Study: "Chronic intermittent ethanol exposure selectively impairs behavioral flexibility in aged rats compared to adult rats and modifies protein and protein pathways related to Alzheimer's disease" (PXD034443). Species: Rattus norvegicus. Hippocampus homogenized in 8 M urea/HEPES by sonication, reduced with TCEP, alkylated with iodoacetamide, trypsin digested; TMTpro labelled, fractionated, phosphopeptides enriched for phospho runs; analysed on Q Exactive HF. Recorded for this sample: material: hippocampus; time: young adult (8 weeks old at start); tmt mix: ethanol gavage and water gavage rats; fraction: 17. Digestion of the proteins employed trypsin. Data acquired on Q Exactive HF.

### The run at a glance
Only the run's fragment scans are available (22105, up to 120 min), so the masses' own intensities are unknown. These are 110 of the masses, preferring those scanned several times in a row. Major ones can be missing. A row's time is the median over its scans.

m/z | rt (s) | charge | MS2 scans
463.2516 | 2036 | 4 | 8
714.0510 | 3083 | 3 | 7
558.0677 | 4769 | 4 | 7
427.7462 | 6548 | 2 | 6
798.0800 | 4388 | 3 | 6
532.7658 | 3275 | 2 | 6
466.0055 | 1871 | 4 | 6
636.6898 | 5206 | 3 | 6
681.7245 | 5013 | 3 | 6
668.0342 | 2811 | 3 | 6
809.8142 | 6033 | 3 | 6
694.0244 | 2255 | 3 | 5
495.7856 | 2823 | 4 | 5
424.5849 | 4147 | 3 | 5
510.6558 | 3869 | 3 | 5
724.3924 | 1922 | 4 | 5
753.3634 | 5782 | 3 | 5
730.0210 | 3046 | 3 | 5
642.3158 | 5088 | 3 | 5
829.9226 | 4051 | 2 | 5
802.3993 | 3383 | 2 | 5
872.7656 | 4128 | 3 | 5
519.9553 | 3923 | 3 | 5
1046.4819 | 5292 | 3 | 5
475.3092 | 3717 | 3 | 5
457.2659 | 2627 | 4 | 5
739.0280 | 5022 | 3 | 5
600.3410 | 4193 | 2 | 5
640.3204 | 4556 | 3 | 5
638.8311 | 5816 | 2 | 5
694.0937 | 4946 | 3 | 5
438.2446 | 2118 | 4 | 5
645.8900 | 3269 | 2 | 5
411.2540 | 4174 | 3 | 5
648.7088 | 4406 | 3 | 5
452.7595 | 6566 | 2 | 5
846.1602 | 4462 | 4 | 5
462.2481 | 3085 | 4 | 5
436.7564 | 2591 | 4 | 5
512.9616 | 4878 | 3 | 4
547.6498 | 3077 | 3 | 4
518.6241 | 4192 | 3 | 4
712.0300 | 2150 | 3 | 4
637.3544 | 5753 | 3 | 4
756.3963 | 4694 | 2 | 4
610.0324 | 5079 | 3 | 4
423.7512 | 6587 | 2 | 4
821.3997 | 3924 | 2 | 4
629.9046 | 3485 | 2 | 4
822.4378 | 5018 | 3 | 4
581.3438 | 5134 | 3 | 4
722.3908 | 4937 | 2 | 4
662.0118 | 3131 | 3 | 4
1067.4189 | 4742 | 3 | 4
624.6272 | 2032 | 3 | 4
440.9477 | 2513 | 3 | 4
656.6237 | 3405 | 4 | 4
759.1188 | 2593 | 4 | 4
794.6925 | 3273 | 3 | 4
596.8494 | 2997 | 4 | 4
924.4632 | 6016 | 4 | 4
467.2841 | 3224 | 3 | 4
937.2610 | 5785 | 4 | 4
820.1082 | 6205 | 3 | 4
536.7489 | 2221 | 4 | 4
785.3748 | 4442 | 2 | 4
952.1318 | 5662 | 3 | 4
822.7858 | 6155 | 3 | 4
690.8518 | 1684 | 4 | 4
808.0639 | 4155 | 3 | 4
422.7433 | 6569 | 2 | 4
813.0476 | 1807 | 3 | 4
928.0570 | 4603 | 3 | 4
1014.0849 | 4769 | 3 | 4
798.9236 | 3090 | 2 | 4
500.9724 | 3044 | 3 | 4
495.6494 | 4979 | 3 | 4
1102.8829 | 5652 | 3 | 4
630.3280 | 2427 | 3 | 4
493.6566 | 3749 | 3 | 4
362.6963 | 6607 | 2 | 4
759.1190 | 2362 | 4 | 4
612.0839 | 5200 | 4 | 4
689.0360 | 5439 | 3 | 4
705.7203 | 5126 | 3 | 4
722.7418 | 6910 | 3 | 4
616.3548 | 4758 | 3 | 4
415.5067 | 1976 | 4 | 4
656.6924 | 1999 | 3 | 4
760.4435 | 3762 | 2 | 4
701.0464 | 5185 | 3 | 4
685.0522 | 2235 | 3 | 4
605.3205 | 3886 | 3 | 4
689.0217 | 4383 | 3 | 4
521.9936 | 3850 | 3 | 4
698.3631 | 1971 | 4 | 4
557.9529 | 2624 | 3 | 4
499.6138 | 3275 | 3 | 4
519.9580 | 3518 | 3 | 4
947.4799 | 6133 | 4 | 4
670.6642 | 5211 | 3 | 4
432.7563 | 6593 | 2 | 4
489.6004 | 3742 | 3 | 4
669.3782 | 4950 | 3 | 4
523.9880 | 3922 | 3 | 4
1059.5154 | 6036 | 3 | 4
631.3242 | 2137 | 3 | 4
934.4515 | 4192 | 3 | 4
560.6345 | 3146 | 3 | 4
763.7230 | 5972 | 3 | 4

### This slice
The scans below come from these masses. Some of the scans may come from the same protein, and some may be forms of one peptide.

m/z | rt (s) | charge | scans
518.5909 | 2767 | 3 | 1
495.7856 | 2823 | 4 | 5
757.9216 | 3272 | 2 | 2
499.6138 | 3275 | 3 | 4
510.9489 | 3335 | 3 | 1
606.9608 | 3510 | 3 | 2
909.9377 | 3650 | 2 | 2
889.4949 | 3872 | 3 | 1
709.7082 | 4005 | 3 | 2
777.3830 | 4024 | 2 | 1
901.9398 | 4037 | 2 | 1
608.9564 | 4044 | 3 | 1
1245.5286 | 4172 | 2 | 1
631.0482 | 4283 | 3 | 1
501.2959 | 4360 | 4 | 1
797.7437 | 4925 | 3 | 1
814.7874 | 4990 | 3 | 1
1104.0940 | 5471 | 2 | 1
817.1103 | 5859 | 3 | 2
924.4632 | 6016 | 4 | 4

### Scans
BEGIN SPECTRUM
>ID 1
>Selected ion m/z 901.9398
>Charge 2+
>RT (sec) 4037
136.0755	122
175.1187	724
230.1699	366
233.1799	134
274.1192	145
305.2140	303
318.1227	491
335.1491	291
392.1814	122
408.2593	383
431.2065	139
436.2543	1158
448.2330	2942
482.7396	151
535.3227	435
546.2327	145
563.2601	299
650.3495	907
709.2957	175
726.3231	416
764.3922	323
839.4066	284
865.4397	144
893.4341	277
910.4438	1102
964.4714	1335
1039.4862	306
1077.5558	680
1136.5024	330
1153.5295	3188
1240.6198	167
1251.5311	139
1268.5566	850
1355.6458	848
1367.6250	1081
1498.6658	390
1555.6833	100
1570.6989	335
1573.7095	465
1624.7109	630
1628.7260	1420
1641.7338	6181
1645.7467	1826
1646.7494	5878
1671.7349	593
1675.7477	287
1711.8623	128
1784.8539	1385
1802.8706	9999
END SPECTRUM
Ions assigned:
y1+ 175.1187
y2+ 335.1491
y3+ 448.2330
y4+ 563.2601
y5+ 726.3231
y6+ 839.4066
y7+ 910.4438
y8+ 1039.4862
y9+ 1153.5295
y10+ 1268.5566
y11+ 1367.6250
b1+ 436.2543
b2+ 535.3227
b3+ 650.3495
b4+ 764.3922
b5+ 893.4341
b6+ 964.4714
b7+ 1077.5558
b8+ 1240.6198
b9+ 1355.6458
y2-NH3+ 318.1227
y3-NH3+ 431.2065
y4-NH3+ 546.2327
y5-NH3+ 709.2957
y9-NH3+ 1136.5024
y10-NH3+ 1251.5311
a1+ 408.2593
a5+ 865.4397
precursor+ 1802.8706
int IYD 392.1814
imm. Y 136.0755
intact tag 305.2140
Likeliest peptide: (tmtpro)-MVDNEAIYDIC(cam)R (firm)

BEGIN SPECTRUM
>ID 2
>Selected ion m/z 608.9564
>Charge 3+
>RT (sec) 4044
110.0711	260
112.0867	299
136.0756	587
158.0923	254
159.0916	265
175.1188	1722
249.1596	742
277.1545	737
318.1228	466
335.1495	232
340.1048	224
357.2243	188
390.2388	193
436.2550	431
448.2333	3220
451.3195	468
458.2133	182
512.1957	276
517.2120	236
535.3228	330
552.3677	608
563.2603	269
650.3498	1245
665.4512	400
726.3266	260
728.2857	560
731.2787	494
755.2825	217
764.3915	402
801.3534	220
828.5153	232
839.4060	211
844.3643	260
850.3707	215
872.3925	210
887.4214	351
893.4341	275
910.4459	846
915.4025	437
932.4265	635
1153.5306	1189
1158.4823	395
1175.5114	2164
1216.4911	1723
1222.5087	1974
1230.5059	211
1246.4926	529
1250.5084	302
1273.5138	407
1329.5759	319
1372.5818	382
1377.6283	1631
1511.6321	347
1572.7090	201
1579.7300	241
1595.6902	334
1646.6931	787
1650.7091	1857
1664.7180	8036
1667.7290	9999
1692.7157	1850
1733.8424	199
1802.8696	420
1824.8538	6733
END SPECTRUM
Compared with scan 1, the neutral mass is about 21.98 Da heavier. Recurring here: scan 1's b4+, y1+, y2+, y3+, y4+, y5+, y6+ and y7+. Moved by the same mass: that scan's b9+ to 1377.6283, y9+ to 1175.5114.
Ions assigned:
y1+ 175.1188
y2+ 335.1495
y3+ 448.2333
y4+ 563.2603
y5+ 726.3266
y6+ 839.4060
y7+ 910.4459
y9+ 1175.5114
b1+ 436.2550
b2+ 535.3228
b3+ 650.3498
b4+ 764.3915
b9+ 1377.6283
y1-NH3+ 158.0923
y2-NH3+ 318.1228
y9-NH3+ 1158.4823
y10-NH3+ 1273.5138
y11-NH3+ 1372.5818
precursor+ 1824.8538
imm. R-NH3 112.0867
imm. Y 136.0756
Likeliest peptide: (tmtpro)-MVDNEAIYDIC(cam)R plus a sodium ion in place of a proton (+21.982 Da), site not determined (good)

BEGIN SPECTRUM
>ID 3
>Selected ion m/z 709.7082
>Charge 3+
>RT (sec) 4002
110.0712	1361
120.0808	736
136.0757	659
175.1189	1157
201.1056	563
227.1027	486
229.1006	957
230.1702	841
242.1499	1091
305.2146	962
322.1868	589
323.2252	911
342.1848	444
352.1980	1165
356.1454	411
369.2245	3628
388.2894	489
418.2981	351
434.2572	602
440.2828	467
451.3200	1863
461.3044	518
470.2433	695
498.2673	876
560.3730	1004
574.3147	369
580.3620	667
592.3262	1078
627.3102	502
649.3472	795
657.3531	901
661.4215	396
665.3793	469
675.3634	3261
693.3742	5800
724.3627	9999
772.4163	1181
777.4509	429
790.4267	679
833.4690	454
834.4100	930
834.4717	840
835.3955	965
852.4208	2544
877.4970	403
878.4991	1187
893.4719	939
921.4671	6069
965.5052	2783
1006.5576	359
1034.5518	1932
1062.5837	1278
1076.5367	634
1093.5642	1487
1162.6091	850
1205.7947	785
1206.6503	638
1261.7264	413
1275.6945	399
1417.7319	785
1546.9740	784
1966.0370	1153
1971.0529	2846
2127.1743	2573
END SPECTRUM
Ions assigned:
y1+ 175.1189
y3+ 369.2245
y4+ 498.2673
y5+ 627.3102
y6+ 724.3627
y7+ 852.4208
y8+ 965.5052
y9+ 1093.5642
y10+ 1206.6503
b1+ 434.2572
b3+ 592.3262
b4+ 693.3742
b5+ 790.4267
b6+ 921.4671
b7+ 1034.5518
b8+ 1162.6091
b9+ 1275.6945
y3-NH3+ 352.1980
y7-H2O+ 834.4100
y7-NH3+ 835.3955
y9-NH3+ 1076.5367
b3-H2O+ 574.3147
b4-H2O+ 675.3634
b5-H2O+ 772.4163
a4+ 665.3793
a6+ 893.4719
a7+ 1006.5576
int PM-CO 201.1056
int PE 227.1027
int PM 229.1006
int LQ 242.1499
int PML 342.1848
int PEE 356.1454
int PMLQ 470.2433
intact tag 305.2146
Likeliest peptide: (tmtpro)-EGTTPMLQLQPEEPPR (firm)

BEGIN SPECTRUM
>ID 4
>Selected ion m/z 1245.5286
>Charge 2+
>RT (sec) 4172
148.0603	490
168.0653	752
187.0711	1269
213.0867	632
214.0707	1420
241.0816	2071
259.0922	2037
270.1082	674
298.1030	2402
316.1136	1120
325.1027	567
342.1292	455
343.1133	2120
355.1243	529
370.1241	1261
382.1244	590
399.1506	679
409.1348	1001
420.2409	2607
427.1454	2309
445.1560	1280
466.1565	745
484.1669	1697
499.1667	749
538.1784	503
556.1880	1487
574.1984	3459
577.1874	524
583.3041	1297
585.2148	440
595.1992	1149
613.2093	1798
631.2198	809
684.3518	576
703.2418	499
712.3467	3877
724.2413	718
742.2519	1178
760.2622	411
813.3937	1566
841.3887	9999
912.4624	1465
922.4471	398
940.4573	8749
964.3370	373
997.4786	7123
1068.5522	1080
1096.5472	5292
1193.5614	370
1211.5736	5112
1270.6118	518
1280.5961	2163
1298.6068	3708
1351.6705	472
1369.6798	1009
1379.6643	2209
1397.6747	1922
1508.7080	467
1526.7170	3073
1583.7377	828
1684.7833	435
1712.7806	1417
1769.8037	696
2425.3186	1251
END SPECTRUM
Ions assigned:
y1+ 148.0603
y9+ 964.3370
b1+ 420.2409
b2+ 583.3041
b3+ 712.3467
b4+ 841.3887
b5+ 940.4573
b6+ 997.4786
b7+ 1096.5472
b8+ 1211.5736
b9+ 1298.6068
b10+ 1397.6747
b11+ 1526.7170
b12+ 1583.7377
b13+ 1712.7806
b14+ 1769.8037
y2-H2O+ 259.0922
y3-H2O+ 316.1136
y4-H2O+ 445.1560
y5-H2O+ 574.1984
y6-H2O+ 703.2418
y7-H2O+ 760.2622
b5-H2O+ 922.4471
b8-H2O+ 1193.5614
b9-H2O+ 1280.5961
b10-H2O+ 1379.6643
b11-H2O+ 1508.7080
a3+ 684.3518
a4+ 813.3937
a5+ 912.4624
a7+ 1068.5522
a9+ 1270.6118
a10+ 1369.6798
a13+ 1684.7833
int EG 187.0711
Likeliest peptide: (tmtpro)-DYEEVGVDSVEGEGEEEGEE (firm)

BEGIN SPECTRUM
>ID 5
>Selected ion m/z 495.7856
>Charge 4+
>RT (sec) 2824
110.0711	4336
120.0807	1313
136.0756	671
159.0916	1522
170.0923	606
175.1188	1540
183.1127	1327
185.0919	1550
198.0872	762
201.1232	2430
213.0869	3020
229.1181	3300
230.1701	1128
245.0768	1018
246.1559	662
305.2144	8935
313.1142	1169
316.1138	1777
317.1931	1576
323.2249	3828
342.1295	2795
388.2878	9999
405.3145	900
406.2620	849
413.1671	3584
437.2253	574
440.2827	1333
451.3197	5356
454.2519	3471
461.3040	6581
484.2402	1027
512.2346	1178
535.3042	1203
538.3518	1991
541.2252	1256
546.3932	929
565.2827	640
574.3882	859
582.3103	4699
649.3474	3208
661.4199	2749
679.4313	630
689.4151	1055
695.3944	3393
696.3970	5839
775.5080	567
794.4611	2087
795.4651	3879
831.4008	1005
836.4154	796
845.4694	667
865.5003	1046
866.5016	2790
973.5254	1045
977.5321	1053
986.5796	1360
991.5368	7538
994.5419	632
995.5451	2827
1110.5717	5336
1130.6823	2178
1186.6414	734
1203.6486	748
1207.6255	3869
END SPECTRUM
Ions assigned:
y1+ 175.1188
y2+ 246.1559
y3+ 317.1931
y4+ 454.2519
y5+ 582.3103
y6+ 695.3944
y7+ 794.4611
y8+ 865.5003
y9+ 994.5419
b2+ 229.1181
b6+ 986.5796
y4-NH3+ 437.2253
y5-NH3+ 565.2827
a2+ 201.1232
int DEA 316.1138
int PDE 342.1295
int PDEA 413.1671
int PDEAV 512.2346
int DIK(tmtpro) 661.4199
imm. H 110.0711
intact tag 305.2144
Likeliest peptide: LDIK(tmtpro)PDEAVLQHAAR (firm)

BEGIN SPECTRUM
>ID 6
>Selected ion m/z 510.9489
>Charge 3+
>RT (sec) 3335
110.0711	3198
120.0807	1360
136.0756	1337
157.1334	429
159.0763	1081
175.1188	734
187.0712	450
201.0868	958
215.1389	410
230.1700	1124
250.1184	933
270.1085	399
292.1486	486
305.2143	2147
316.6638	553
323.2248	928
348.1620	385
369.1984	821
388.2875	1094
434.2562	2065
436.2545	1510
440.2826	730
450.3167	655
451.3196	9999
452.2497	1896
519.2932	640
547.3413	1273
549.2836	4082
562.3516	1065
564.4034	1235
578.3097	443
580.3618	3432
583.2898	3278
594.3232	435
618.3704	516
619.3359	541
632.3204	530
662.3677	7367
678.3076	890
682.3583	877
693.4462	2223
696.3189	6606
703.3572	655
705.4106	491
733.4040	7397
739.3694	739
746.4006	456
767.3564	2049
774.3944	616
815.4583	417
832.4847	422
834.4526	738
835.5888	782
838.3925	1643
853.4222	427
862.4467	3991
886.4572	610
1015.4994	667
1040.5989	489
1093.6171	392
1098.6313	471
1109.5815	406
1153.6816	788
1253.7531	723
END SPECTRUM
Ions assigned:
y1+ 451.3196
y2+ 580.3618
y3+ 693.4462
b1+ 434.2562
b2+ 549.2836
b3+ 696.3189
b4+ 767.3564
b5+ 838.3925
y2-H2O+ 562.3516
b3-CH4SO+ 632.3204
b3-H2O+ 678.3076
b4-CH4SO+ 703.3572
b5-CH4SO+ 774.3944
intact tag 305.2143
Likeliest peptide: (tmtpro)-EDM(ox)AALEK(tmtpro) (firm)

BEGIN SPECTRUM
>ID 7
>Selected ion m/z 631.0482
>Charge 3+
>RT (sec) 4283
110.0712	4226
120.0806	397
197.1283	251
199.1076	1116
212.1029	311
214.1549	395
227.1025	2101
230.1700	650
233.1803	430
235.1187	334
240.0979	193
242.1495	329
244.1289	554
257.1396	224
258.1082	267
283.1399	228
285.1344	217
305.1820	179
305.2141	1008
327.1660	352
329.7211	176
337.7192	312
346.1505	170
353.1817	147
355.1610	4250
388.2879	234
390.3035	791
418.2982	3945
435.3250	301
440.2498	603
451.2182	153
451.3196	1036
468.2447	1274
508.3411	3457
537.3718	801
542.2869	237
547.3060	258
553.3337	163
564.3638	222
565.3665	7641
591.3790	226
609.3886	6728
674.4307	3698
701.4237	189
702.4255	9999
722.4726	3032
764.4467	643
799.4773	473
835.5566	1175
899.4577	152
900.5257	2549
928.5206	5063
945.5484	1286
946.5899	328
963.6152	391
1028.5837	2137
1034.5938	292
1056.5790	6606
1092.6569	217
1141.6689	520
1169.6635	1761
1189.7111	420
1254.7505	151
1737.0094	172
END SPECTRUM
Ions assigned:
y1+ 451.3196
y2+ 508.3411
y3+ 609.3886
y4+ 722.4726
y5+ 835.5566
y6+ 963.6152
y7+ 1092.6569
y8+ 1189.7111
b1+ 418.2982
b2+ 565.3665
b3+ 702.4255
b4+ 799.4773
b5+ 928.5206
b6+ 1056.5790
b7+ 1169.6635
y3-H2O+ 591.3790
y6-NH3+ 946.5899
a1+ 390.3035
a2+ 537.3718
a3+ 674.4307
a5+ 900.5257
a6+ 1028.5837
a7+ 1141.6689
int PE-CO 199.1076
int QL-CO 214.1549
int PE 227.1025
int HP 235.1187
int EQ-H2O 240.0979
int QL 242.1495
int FH-CO 257.1396
int EQ 258.1082
int FH 285.1344
int PEQ 355.1610
int PEQL 468.2447
imm. H 110.0712
imm. F 120.0806
intact tag 305.2141
Likeliest peptide: (tmtpro)-LFHPEQLITGK(tmtpro) (firm)

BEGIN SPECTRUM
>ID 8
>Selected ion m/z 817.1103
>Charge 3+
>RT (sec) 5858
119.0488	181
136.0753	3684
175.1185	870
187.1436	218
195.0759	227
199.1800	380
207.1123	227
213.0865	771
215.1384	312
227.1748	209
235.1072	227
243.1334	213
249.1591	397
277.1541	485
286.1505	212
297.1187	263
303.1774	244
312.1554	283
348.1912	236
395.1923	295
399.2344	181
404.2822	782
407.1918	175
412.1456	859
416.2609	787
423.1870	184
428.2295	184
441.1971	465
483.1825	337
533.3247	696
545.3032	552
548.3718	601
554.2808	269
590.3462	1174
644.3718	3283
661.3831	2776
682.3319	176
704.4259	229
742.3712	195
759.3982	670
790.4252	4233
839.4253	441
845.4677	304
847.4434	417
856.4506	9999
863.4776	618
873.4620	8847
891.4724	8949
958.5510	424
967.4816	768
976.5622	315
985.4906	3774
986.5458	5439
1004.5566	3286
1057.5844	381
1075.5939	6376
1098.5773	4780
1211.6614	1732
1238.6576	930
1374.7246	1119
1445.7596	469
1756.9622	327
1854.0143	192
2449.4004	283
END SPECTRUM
Ions assigned:
y1+ 175.1185
y2+ 303.1774
y3+ 416.2609
y4+ 545.3032
y5+ 644.3718
y6+ 759.3982
y7+ 856.4506
y8+ 985.4906
y9+ 1098.5773
y10+ 1211.6614
y11+ 1374.7246
y12+ 1445.7596
b1+ 404.2822
b2+ 533.3247
b3+ 590.3462
b4+ 661.3831
b5+ 790.4252
b6+ 891.4724
b7+ 1004.5566
b8+ 1075.5939
b9+ 1238.6576
y2-NH3+ 286.1505
y3-NH3+ 399.2344
y6-NH3+ 742.3712
y7-NH3+ 839.4253
y8-H2O+ 967.4816
b6-H2O+ 873.4620
b7-H2O+ 986.5458
b8-H2O+ 1057.5844
a6+ 863.4776
a7+ 976.5622
int TL-CO 187.1436
int LI-CO 199.1800
int AY-CO 207.1123
int PD 213.0865
int TL 215.1384
int LI 227.1748
int AY 235.1072
int IE 243.1334
int YL-CO 249.1591
int YL 277.1541
int PDV 312.1554
int LAY 348.1912
int EPDV 441.1971
int PDVEL 554.2808
imm. Y 136.0753
Likeliest peptide: (tmtpro)-VEGAETLAYLIEPDVELQR (firm)

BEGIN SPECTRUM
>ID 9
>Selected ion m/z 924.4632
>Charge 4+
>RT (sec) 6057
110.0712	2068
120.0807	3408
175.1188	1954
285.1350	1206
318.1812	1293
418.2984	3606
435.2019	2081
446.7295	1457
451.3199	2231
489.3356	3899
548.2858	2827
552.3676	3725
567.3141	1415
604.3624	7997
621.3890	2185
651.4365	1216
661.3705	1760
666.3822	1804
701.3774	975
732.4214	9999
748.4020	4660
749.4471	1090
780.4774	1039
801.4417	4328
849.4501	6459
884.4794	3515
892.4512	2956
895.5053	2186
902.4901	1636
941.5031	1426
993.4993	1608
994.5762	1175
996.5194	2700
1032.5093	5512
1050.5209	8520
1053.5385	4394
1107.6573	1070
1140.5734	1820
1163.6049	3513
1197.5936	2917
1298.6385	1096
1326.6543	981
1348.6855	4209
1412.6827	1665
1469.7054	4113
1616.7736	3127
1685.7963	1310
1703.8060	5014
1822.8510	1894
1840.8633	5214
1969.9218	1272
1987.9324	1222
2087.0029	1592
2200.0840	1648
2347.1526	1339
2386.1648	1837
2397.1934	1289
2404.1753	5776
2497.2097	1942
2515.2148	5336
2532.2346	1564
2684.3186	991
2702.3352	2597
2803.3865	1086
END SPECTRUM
Ions assigned:
y1+ 175.1188
y3+ 435.2019
y4+ 548.2858
y5+ 661.3705
y6+ 748.4020
y7+ 849.4501
y8+ 996.5194
y9+ 1053.5385
y10+ 1140.5734
y11+ 1197.5936
y12+ 1298.6385
y14+ 1412.6827
y15+ 1469.7054
y16+ 1616.7736
y17+ 1703.8060
y18+ 1840.8633
y19+ 1987.9324
y20+ 2087.0029
y21+ 2200.0840
y22+ 2347.1526
y23+ 2404.1753
y24+ 2532.2346
y26+ 2702.3352
y27+ 2803.3865
b1+ 418.2984
b2+ 489.3356
b3+ 604.3624
b4+ 732.4214
b5+ 892.4512
b6+ 993.4993
b7+ 1050.5209
b8+ 1163.6049
b10+ 1348.6855
b20+ 2397.1934
y17-H2O+ 1685.7963
y18-H2O+ 1822.8510
y19-H2O+ 1969.9218
y23-H2O+ 2386.1648
y24-NH3+ 2515.2148
y26-H2O+ 2684.3186
b7-H2O+ 1032.5093
int FH 285.1350
int GFL 318.1812
imm. H 110.0712
imm. F 120.0807
Likeliest peptide: (tmtpro)-LADQC(cam)TGLQGFLVFHSFGGGTGSGFTSLLMER (firm)

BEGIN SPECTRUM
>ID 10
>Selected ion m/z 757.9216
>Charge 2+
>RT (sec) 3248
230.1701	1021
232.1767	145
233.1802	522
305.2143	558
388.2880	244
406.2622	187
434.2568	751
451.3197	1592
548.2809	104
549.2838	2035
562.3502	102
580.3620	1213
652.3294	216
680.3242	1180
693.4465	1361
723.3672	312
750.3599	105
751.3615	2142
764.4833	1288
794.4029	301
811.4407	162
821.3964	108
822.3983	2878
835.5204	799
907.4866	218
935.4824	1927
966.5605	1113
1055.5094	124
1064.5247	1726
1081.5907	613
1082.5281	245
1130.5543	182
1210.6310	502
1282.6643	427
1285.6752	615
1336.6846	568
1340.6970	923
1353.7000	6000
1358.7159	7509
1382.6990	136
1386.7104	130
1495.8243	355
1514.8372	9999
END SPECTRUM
Compared with scan 6, this peptide measures about 16.00 Da lighter. The peaks in common include that scan's b1+, b2+, y1+, y2+ and y3+. Shifted by that mass: that scan's b3+ to 680.3242, b4+ to 751.3615, b5+ to 822.3983.
Ions assigned:
y1+ 451.3197
y2+ 580.3620
y3+ 693.4465
y4+ 764.4833
y5+ 835.5204
y6+ 966.5605
y7+ 1081.5907
b1+ 434.2568
b2+ 549.2838
b3+ 680.3242
b4+ 751.3615
b5+ 822.3983
b6+ 935.4824
b7+ 1064.5247
y2-H2O+ 562.3502
a1+ 406.2622
a3+ 652.3294
a4+ 723.3672
a5+ 794.4029
a6+ 907.4866
precursor+ 1514.8372
intact tag 305.2143
Likeliest peptide: (tmtpro)-EDMAALEK(tmtpro) (firm)

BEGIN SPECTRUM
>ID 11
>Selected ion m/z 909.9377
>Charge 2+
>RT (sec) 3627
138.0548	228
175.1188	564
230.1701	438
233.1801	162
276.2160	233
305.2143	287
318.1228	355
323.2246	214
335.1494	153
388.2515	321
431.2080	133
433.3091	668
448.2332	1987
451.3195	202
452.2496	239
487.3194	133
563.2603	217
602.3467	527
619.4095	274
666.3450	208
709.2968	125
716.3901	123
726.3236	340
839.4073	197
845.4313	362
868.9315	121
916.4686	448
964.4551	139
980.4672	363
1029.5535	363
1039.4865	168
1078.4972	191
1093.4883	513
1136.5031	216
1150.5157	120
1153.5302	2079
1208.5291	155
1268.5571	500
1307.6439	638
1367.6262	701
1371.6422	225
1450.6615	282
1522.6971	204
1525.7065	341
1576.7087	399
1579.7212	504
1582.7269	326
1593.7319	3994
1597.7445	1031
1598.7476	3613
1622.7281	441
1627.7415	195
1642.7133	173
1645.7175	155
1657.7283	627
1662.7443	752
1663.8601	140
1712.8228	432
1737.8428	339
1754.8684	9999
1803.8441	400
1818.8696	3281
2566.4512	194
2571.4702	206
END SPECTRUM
Relative to scan 1, the neutral mass is about 16.00 Da heavier. Shared peaks include scan 1's y3+, y4+, y5+, y6+, y8+, y9+, y10+ and y11+. Moved by the same mass: scan 1's b1+ to 452.2496, b3+ to 666.3450, b6+ to 980.4672, b9+ to 1371.6422.
Ions assigned:
y1+ 175.1188
y2+ 335.1494
y3+ 448.2332
y4+ 563.2603
y5+ 726.3236
y6+ 839.4073
y8+ 1039.4865
y9+ 1153.5302
y10+ 1268.5571
y11+ 1367.6262
b1+ 452.2496
b3+ 666.3450
b6+ 980.4672
b9+ 1371.6422
y2-NH3+ 318.1228
y3-NH3+ 431.2080
y5-NH3+ 709.2968
y9-NH3+ 1136.5031
b2-CH4SO+ 487.3194
b3-CH4SO+ 602.3467
b4-CH4SO+ 716.3901
b5-CH4SO+ 845.4313
b6-CH4SO+ 916.4686
b7-CH4SO+ 1029.5535
b9-CH4SO+ 1307.6439
b11-NH3+ 1627.7415
precursor+ 1818.8696
intact tag 305.2143
Likeliest peptide: (tmtpro)-M(ox)VDNEAIYDIC(cam)R (firm)

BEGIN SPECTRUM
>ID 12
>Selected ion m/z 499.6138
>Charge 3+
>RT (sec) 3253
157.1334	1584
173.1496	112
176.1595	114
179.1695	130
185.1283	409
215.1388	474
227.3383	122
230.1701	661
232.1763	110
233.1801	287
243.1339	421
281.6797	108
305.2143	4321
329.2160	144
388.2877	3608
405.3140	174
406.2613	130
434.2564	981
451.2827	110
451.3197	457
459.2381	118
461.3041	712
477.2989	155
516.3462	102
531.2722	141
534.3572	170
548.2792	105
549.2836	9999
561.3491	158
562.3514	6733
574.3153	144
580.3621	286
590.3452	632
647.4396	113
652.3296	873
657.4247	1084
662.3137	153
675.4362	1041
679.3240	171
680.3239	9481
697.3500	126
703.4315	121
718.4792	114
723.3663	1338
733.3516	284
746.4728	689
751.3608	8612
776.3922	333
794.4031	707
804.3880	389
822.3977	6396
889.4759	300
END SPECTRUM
Against scan 10, this peptide measures about 18.01 Da lighter. Recurring here: that scan's b1+, b2+, b3+, b4+, b5+ and y1+. Moved by the same mass: scan 10's y2+ to 562.3514, y3+ to 675.4362, y4+ to 746.4728.
Ions assigned:
y1+ 451.3197
y2+ 562.3514
y2++ 281.6797
y3+ 675.4362
y4+ 746.4728
b1+ 434.2564
b2+ 549.2836
b3+ 680.3239
b4+ 751.3608
b5+ 822.3977
y3-H2O+ 657.4247
y3-H2O++ 329.2160
b2-H2O+ 531.2722
b3-H2O+ 662.3137
b4-H2O+ 733.3516
b5-H2O+ 804.3880
a1+ 406.2613
a3+ 652.3296
a4+ 723.3663
a5+ 794.4031
int AL-CO 157.1334
int AL 185.1283
intact tag 305.2143
Likeliest peptide: (tmtpro)-EDMAALE(-h2o)K(tmtpro) (good)

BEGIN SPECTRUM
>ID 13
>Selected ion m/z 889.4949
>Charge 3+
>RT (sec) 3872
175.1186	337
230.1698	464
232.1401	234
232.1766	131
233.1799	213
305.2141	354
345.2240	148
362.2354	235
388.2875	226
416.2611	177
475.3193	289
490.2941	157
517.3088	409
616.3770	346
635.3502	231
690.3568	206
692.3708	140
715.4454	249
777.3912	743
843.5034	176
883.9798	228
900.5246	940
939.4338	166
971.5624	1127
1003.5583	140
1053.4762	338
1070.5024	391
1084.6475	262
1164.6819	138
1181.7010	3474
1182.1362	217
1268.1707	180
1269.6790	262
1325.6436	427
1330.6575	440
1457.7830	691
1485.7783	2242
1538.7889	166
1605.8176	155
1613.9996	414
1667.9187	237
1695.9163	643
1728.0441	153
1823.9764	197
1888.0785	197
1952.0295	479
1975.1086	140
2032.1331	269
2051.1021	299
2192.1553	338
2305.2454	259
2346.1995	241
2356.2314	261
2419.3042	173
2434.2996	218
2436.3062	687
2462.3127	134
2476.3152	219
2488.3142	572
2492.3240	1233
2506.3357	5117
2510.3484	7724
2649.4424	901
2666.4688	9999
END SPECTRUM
Ions assigned:
y1+ 175.1186
y2+ 232.1401
y3+ 345.2240
y4+ 416.2611
y5+ 517.3088
y6+ 616.3770
y7+ 715.4454
y8+ 843.5034
y9+ 900.5246
y10+ 971.5624
y11+ 1084.6475
y12+ 1181.7010
y13+ 1613.9996
y14+ 1728.0441
y15+ 1888.0785
y16+ 1975.1086
y17+ 2032.1331
y18+ 2192.1553
y19+ 2305.2454
b1+ 362.2354
b2+ 475.3193
b3+ 635.3502
b4+ 692.3708
b6+ 939.4338
b7+ 1053.4762
b8+ 1485.7783
b10+ 1695.9163
b11++ 883.9798
b12+ 1823.9764
b13+ 1952.0295
b14+ 2051.1021
y12-NH3+ 1164.6819
a8+ 1457.7830
a10+ 1667.9187
precursor+ 2666.4688
intact tag 305.2141
Likeliest peptide: (tmtpro)-GLC(cam)GSC(cam)NK(tmtpro)PIAGQVVTALGR (firm)

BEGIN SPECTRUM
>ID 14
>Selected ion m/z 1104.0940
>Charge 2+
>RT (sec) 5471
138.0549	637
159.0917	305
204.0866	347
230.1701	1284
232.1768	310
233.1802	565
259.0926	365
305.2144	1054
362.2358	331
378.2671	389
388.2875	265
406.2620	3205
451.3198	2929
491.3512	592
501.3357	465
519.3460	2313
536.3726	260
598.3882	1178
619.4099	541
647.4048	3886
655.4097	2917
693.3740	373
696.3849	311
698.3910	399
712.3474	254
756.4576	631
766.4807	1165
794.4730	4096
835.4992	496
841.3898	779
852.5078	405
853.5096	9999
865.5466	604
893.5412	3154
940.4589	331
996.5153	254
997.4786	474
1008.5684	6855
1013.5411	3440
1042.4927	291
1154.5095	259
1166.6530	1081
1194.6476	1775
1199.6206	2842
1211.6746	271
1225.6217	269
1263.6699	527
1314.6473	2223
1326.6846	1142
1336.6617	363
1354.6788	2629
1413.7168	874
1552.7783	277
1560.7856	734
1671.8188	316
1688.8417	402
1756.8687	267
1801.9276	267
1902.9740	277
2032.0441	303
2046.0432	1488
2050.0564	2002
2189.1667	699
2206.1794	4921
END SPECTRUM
Ions assigned:
y1+ 451.3198
y2+ 598.3882
y3+ 655.4097
y4+ 756.4576
y5+ 853.5096
y6+ 1013.5411
y7+ 1199.6206
y8+ 1314.6473
y9+ 1413.7168
y10+ 1560.7856
y11+ 1688.8417
y12+ 1801.9276
b1+ 406.2620
b2+ 519.3460
b3+ 647.4048
b4+ 794.4730
b5+ 893.5412
b6+ 1008.5684
b7+ 1194.6476
b8+ 1354.6788
b10+ 1552.7783
b12+ 1756.8687
y5-H2O+ 835.4992
y6-NH3+ 996.5153
y11-NH3+ 1671.8188
b2-H2O+ 501.3357
b8-H2O+ 1336.6617
a1+ 378.2671
a2+ 491.3512
a3+ 619.4099
a4+ 766.4807
a5+ 865.5466
a7+ 1166.6530
a8+ 1326.6846
imm. W 159.0917
intact tag 305.2144
Likeliest peptide: (tmtpro)-TIQFVDWC(cam)PTGFK(tmtpro) (firm)

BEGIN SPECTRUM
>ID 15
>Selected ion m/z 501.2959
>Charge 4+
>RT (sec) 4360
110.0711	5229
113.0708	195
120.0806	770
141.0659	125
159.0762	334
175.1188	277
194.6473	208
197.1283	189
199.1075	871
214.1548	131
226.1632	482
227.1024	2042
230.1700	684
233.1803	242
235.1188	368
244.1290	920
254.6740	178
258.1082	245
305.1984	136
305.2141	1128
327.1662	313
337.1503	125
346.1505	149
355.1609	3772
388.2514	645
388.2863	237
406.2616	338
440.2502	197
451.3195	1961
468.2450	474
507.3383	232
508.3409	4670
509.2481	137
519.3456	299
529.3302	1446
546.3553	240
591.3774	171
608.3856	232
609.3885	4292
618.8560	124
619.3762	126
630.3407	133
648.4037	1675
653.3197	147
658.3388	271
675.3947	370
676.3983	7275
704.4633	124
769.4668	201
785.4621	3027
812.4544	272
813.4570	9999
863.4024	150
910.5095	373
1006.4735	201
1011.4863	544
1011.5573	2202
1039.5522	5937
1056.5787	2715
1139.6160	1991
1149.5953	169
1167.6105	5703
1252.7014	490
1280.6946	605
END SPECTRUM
Ions assigned: no ion series assigned
Likeliest peptide: unassigned

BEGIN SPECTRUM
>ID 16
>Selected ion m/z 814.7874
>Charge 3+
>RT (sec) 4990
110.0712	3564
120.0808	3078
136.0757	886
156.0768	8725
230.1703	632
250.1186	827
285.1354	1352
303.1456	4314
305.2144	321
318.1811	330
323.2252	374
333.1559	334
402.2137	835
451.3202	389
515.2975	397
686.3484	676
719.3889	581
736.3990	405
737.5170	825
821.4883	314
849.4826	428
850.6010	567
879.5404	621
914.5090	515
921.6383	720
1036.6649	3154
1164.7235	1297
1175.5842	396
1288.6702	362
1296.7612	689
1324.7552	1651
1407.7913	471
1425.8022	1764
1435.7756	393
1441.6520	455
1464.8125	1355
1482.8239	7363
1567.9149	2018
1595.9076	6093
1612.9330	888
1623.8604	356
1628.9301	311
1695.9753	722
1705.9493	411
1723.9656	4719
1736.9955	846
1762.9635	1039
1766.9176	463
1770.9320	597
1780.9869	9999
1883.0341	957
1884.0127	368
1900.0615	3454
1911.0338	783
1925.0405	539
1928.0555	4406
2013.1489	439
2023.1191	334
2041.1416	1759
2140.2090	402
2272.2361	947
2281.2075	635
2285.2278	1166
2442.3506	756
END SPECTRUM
Ions assigned:
y1+ 156.0768
y2+ 303.1456
y3+ 402.2137
y4+ 515.2975
y6+ 719.3889
b1+ 737.5170
b2+ 850.6010
b3+ 921.6383
b4+ 1036.6649
b5+ 1164.7235
b6+ 1324.7552
b7+ 1425.8022
b8+ 1482.8239
b9+ 1595.9076
b10+ 1723.9656
b11+ 1780.9869
b12+ 1928.0555
b13+ 2041.1416
b14+ 2140.2090
y2-H2O+ 285.1354
b7-H2O+ 1407.7913
b8-H2O+ 1464.8125
b10-H2O+ 1705.9493
b11-H2O+ 1762.9635
b12-NH3+ 1911.0338
b13-H2O+ 2023.1191
a6+ 1296.7612
a9+ 1567.9149
a10+ 1695.9753
a12+ 1900.0615
a13+ 2013.1489
precursor+ 2442.3506
int GFL 318.1811
int QGF 333.1559
imm. H 110.0712
imm. F 120.0808
intact tag 305.2144
Likeliest peptide: (tmtpro)-K(tmtpro)LADQC(cam)TGLQGFLVFH (firm)

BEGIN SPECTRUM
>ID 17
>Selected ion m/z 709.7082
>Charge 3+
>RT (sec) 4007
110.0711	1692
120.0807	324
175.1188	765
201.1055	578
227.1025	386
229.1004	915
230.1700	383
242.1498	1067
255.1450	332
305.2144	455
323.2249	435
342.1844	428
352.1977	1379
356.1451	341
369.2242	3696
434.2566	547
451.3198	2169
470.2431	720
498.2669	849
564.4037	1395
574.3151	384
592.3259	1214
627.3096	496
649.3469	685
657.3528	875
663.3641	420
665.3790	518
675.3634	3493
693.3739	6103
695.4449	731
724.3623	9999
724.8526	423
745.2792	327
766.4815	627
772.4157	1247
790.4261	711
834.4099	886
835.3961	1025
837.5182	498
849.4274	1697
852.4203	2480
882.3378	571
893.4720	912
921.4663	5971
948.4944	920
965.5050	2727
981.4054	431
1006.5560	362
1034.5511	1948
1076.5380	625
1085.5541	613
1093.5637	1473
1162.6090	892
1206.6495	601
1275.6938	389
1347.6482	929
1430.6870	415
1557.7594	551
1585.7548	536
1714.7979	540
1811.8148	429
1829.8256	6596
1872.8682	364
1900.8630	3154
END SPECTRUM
Same precursor as scan 3 and at about the same time. Recurring here: scan 3's y3+, y4+, y5+, y6+, y7+, y8+, y9+ and y10+.
Ions assigned:
y1+ 175.1188
y3+ 369.2242
y4+ 498.2669
y5+ 627.3096
y6+ 724.3623
y7+ 852.4203
y8+ 965.5050
y9+ 1093.5637
y10+ 1206.6495
b1+ 434.2566
b3+ 592.3259
b4+ 693.3739
b5+ 790.4261
b6+ 921.4663
b7+ 1034.5511
b8+ 1162.6090
b9+ 1275.6938
y2-NH3+ 255.1450
y3-NH3+ 352.1977
y7-H2O+ 834.4099
y7-NH3+ 835.3961
y9-NH3+ 1076.5380
b3-H2O+ 574.3151
b4-H2O+ 675.3634
b5-H2O+ 772.4157
a4+ 665.3790
a6+ 893.4720
a7+ 1006.5560
int PM-CO 201.1055
int PE 227.1025
int PM 229.1004
int LQ 242.1498
int PML 342.1844
int PEE 356.1451
int PMLQ 470.2431
intact tag 305.2144
Likeliest peptide: (tmtpro)-EGTTPMLQLQPEEPPR (firm)
Apparently also in the isolation window: (tmtpro)-ATGEADVHFDTHEDAVAAMLK(tmtpro) [z=4] - y1+ 451.3198, y2+ 564.4037, b4+ 663.3641, y3+ 695.4449, y4+ 766.4815, y5+ 837.5182, b6+ 849.4274, b7+ 948.4944, b8+ 1085.5541, b10+ 1347.6482, b12+ 1585.7548, b13+ 1714.7979, b14+ 1829.8256, b15+ 1900.8630

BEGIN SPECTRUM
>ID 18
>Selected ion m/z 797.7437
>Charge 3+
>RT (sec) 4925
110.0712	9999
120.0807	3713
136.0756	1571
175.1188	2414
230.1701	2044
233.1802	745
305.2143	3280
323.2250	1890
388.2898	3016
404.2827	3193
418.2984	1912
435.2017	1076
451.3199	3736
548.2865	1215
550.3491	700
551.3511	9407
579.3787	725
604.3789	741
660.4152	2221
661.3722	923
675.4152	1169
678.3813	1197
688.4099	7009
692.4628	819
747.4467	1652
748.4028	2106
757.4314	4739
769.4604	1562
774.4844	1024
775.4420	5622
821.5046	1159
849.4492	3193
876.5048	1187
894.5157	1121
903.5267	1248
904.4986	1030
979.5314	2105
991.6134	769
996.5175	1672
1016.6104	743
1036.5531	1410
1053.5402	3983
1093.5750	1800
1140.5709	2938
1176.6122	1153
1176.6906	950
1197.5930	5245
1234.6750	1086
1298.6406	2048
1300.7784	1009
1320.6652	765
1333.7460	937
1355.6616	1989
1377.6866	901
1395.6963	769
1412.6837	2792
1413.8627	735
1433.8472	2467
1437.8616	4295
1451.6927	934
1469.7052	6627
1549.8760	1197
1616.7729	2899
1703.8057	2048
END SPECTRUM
Against scan 9, the neutral mass is about 1303.61 Da lighter. Shared peaks include scan 9's y9+, y10+, y11+, y12+, y14+, y15+, y16+ and y17+. Moved by the same mass: that scan's b20+ to 1093.5750 (b8+ here).
Ions assigned:
y1+ 175.1188
y3+ 435.2017
y4+ 548.2865
y5+ 661.3722
y6+ 748.4028
y7+ 849.4492
y8+ 996.5175
y9+ 1053.5402
y10+ 1140.5709
y11+ 1197.5930
y12+ 1298.6406
y13+ 1355.6616
y14+ 1412.6837
y15+ 1469.7052
y16+ 1616.7729
y17+ 1703.8057
b1+ 404.2827
b2+ 551.3511
b3+ 688.4099
b4+ 775.4420
b6+ 979.5314
b7+ 1036.5531
b8+ 1093.5750
b12+ 1395.6963
y15-H2O+ 1451.6927
b4-H2O+ 757.4314
b5-H2O+ 904.4986
b9-H2O+ 1176.6122
b11-H2O+ 1320.6652
b12-H2O+ 1377.6866
a3+ 660.4152
a4+ 747.4467
imm. H 110.0712
imm. F 120.0807
intact tag 305.2143
Likeliest peptide: (tmtpro)-VFHSFGGGTGSGFTSLLMER (firm)

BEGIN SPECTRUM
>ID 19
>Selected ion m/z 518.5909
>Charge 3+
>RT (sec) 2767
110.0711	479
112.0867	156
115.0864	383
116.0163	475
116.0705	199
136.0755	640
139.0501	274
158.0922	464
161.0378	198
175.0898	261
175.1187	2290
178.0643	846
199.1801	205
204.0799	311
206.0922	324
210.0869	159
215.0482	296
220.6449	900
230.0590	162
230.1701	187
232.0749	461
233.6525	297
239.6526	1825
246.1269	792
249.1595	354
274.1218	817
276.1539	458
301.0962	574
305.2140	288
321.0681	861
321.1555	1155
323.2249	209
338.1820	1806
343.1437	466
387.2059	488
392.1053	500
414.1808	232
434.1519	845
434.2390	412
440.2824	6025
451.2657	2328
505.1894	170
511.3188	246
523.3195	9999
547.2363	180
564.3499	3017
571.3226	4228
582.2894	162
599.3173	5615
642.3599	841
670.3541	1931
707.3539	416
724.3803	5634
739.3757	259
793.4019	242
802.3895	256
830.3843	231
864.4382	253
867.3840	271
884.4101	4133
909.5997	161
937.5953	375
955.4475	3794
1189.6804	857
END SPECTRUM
Ions assigned:
y1+ 175.1187
y2+ 338.1820
y3+ 451.2657
y4+ 564.3499
y5+ 724.3803
y6+ 884.4101
y7+ 955.4475
b2+ 599.3173
b3+ 670.3541
b4+ 830.3843
y1-NH3+ 158.0922
y2-NH3+ 321.1555
y3-NH3+ 434.2390
y5-NH3+ 707.3539
y6-NH3+ 867.3840
a1+ 440.2824
a2+ 571.3226
a3+ 642.3599
a4+ 802.3895
int AC(cam)-CO 204.0799
int AC(cam) 232.0749
int C(cam)L-CO 246.1269
int C(cam)L 274.1218
int C(cam)C(cam) 321.0681
int C(cam)LL 387.2059
int AC(cam)C(cam) 392.1053
int C(cam)C(cam)L 434.1519
int AC(cam)C(cam)L 505.1894
int C(cam)C(cam)LL 547.2363
imm. R-NH3 112.0867
imm. Y 136.0755
intact tag 305.2140
Likeliest peptide: (tmtpro)-YMAC(cam)C(cam)LLYR (firm)

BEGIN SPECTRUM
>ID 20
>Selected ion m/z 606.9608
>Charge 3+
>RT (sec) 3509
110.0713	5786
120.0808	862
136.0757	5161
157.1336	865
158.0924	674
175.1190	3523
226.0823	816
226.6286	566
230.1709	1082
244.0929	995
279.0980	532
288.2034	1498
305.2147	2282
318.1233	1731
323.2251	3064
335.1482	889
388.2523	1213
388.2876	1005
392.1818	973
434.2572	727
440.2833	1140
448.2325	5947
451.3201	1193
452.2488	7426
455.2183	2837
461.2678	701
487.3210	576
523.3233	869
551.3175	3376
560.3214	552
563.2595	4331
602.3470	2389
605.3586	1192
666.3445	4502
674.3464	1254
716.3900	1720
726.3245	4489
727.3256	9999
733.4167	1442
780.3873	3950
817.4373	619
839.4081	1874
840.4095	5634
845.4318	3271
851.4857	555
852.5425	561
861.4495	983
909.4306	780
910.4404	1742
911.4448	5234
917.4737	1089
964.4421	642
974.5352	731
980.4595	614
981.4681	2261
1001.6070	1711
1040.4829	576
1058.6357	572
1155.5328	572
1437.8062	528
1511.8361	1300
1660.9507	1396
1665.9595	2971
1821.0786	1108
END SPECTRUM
The same neutral mass as scan 11, in a different charge state, but 2 min earlier. Shared peaks include that scan's b3+, b6+, y1+, y2+, y3+, y4+, y5+ and y6+.
Ions assigned:
y1+ 175.1190
y2+ 335.1482
y3+ 448.2325
y4+ 563.2595
y5+ 726.3245
y6+ 839.4081
y7+ 910.4404
b1+ 452.2488
b2+ 551.3175
b3+ 666.3445
b4+ 780.3873
b5+ 909.4306
b6+ 980.4595
y1-NH3+ 158.0924
y2-NH3+ 318.1233
b2-CH4SO+ 487.3210
b3-CH4SO+ 602.3470
b4-CH4SO+ 716.3900
b5-CH4SO+ 845.4318
a2+ 523.3233
int IYD 392.1818
imm. Y 136.0757
intact tag 305.2147
Likeliest peptide: (tmtpro)-M(ox)VDNEAIYDIC(cam)R (firm)

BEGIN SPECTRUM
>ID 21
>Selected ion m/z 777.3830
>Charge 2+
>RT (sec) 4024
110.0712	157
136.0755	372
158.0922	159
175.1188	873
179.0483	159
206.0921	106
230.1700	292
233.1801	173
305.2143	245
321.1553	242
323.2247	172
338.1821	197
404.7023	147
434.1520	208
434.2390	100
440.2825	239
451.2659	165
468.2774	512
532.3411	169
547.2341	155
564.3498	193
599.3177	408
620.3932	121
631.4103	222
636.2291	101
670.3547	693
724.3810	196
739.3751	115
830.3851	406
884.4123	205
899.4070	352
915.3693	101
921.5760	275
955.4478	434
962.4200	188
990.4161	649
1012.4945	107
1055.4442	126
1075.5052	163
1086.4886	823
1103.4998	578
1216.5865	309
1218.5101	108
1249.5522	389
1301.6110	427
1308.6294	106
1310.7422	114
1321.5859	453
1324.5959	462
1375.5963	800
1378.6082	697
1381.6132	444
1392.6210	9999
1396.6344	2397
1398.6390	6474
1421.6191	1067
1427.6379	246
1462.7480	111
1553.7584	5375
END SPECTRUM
Same neutral mass as scan 19, in a different charge state, but 21 min later. The peaks in common include scan 19's b4+, y1+, y2+, y3+, y4+, y5+, y6+ and y7+.
Ions assigned:
y1+ 175.1188
y2+ 338.1821
y3+ 451.2659
y4+ 564.3498
y5+ 724.3810
y6+ 884.4123
y7+ 955.4478
y8+ 1086.4886
b1+ 468.2774
b2+ 599.3177
b3+ 670.3547
b4+ 830.3851
b5+ 990.4161
b6+ 1103.4998
b7+ 1216.5865
y1-NH3+ 158.0922
y2-NH3+ 321.1553
y3-NH3+ 434.2390
a1+ 440.2825
a5+ 962.4200
a6+ 1075.5052
precursor+ 1553.7584
imm. Y 136.0755
intact tag 305.2143
Likeliest peptide: (tmtpro)-YMAC(cam)C(cam)LLYR (firm)

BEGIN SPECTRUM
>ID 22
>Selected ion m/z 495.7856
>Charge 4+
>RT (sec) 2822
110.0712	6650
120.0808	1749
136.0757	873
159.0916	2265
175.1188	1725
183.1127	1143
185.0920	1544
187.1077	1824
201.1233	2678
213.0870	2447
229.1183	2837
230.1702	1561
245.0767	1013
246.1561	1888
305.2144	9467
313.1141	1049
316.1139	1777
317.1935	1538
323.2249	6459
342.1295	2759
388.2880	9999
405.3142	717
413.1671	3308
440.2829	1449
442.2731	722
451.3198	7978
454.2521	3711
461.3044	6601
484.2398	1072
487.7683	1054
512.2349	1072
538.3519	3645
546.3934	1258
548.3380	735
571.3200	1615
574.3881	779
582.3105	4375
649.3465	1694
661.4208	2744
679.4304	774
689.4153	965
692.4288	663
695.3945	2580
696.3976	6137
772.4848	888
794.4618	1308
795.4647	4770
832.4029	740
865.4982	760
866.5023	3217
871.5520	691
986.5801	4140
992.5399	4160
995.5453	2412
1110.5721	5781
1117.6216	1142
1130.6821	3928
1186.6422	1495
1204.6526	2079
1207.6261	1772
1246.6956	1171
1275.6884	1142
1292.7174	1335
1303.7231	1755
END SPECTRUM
The same precursor as scan 5 and at about the same time. Shared peaks include scan 5's y1+, y2+, y3+, y4+, y5+, y6+, y7+ and y8+.
Ions assigned:
y1+ 175.1188
y2+ 246.1561
y3+ 317.1935
y4+ 454.2521
y5+ 582.3105
y6+ 695.3945
y7+ 794.4618
y8+ 865.4982
b2+ 229.1183
b5+ 871.5520
b6+ 986.5801
a2+ 201.1233
int DEA 316.1139
int PDE 342.1295
int PDEA 413.1671
int PDEAV 512.2349
int DIK(tmtpro) 661.4208
imm. H 110.0712
intact tag 305.2144
Likeliest peptide: LDIK(tmtpro)PDEAVLQHAAR (firm)

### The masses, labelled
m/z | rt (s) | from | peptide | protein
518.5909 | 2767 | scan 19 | (tmtpro)-YMAC(cam)C(cam)LLYR | Tuba1a (or a close relative)
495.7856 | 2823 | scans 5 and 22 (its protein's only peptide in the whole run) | LDIK(tmtpro)PDEAVLQHAAR | Ajm1 (rests on one peptide)
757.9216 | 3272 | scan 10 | (tmtpro)-EDMAALEK(tmtpro) | Tuba1a (or a close relative)
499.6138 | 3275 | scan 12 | (tmtpro)-EDMAALE(-h2o)K(tmtpro) | Tuba1a (or a close relative)
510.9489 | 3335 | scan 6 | (tmtpro)-EDM(ox)AALEK(tmtpro) | Tuba1a (or a close relative)
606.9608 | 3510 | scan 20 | (tmtpro)-M(ox)VDNEAIYDIC(cam)R | Tuba1a (or a close relative)
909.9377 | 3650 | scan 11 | (tmtpro)-M(ox)VDNEAIYDIC(cam)R | Tuba1a (or a close relative)
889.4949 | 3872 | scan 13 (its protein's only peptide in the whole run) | (tmtpro)-GLC(cam)GSC(cam)NK(tmtpro)PIAGQVVTALGR | Tgfb1i1 (rests on one peptide)
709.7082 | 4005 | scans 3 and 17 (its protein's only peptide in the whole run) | (tmtpro)-EGTTPMLQLQPEEPPR | Lama5 (rests on one peptide)
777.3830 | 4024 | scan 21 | (tmtpro)-YMAC(cam)C(cam)LLYR | Tuba1a (or a close relative)
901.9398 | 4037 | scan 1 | (tmtpro)-MVDNEAIYDIC(cam)R | Tuba1a (or a close relative)
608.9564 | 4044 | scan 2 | (tmtpro)-MVDNEAIYDIC(cam)R + a sodium ion in place of a proton (+21.982 Da) (site open) | Tuba1a (or a close relative)
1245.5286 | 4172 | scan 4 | (tmtpro)-DYEEVGVDSVEGEGEEEGEE | Tuba1a (or a close relative)
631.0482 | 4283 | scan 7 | (tmtpro)-LFHPEQLITGK(tmtpro) | Tuba1a (or a close relative)
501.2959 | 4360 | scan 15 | unknown | -
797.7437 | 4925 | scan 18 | (tmtpro)-VFHSFGGGTGSGFTSLLMER | Tuba1a (or a close relative)
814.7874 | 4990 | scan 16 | (tmtpro)-K(tmtpro)LADQC(cam)TGLQGFLVFH | Tuba1a (or a close relative)
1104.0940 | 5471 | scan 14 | (tmtpro)-TIQFVDWC(cam)PTGFK(tmtpro) | Tuba1a (or a close relative)
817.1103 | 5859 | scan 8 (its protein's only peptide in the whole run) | (tmtpro)-VEGAETLAYLIEPDVELQR | Armc8 (rests on one peptide)
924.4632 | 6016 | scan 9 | (tmtpro)-LADQC(cam)TGLQGFLVFHSFGGGTGSGFTSLLMER | Tuba1a (or a close relative)

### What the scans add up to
- Scans 1, 2, 4, 6, 7, 9, 10, 11, 12, 14, 16, 18, 19, 20 and 21: 9 peptides of Tubulin alpha-1A chain (Tuba1a, P68370). These scans cover residues 86-96, 124-156, 203-214, 312-320, 340-352 and 423-450 of its 451 residues. Each could also come from a close relative.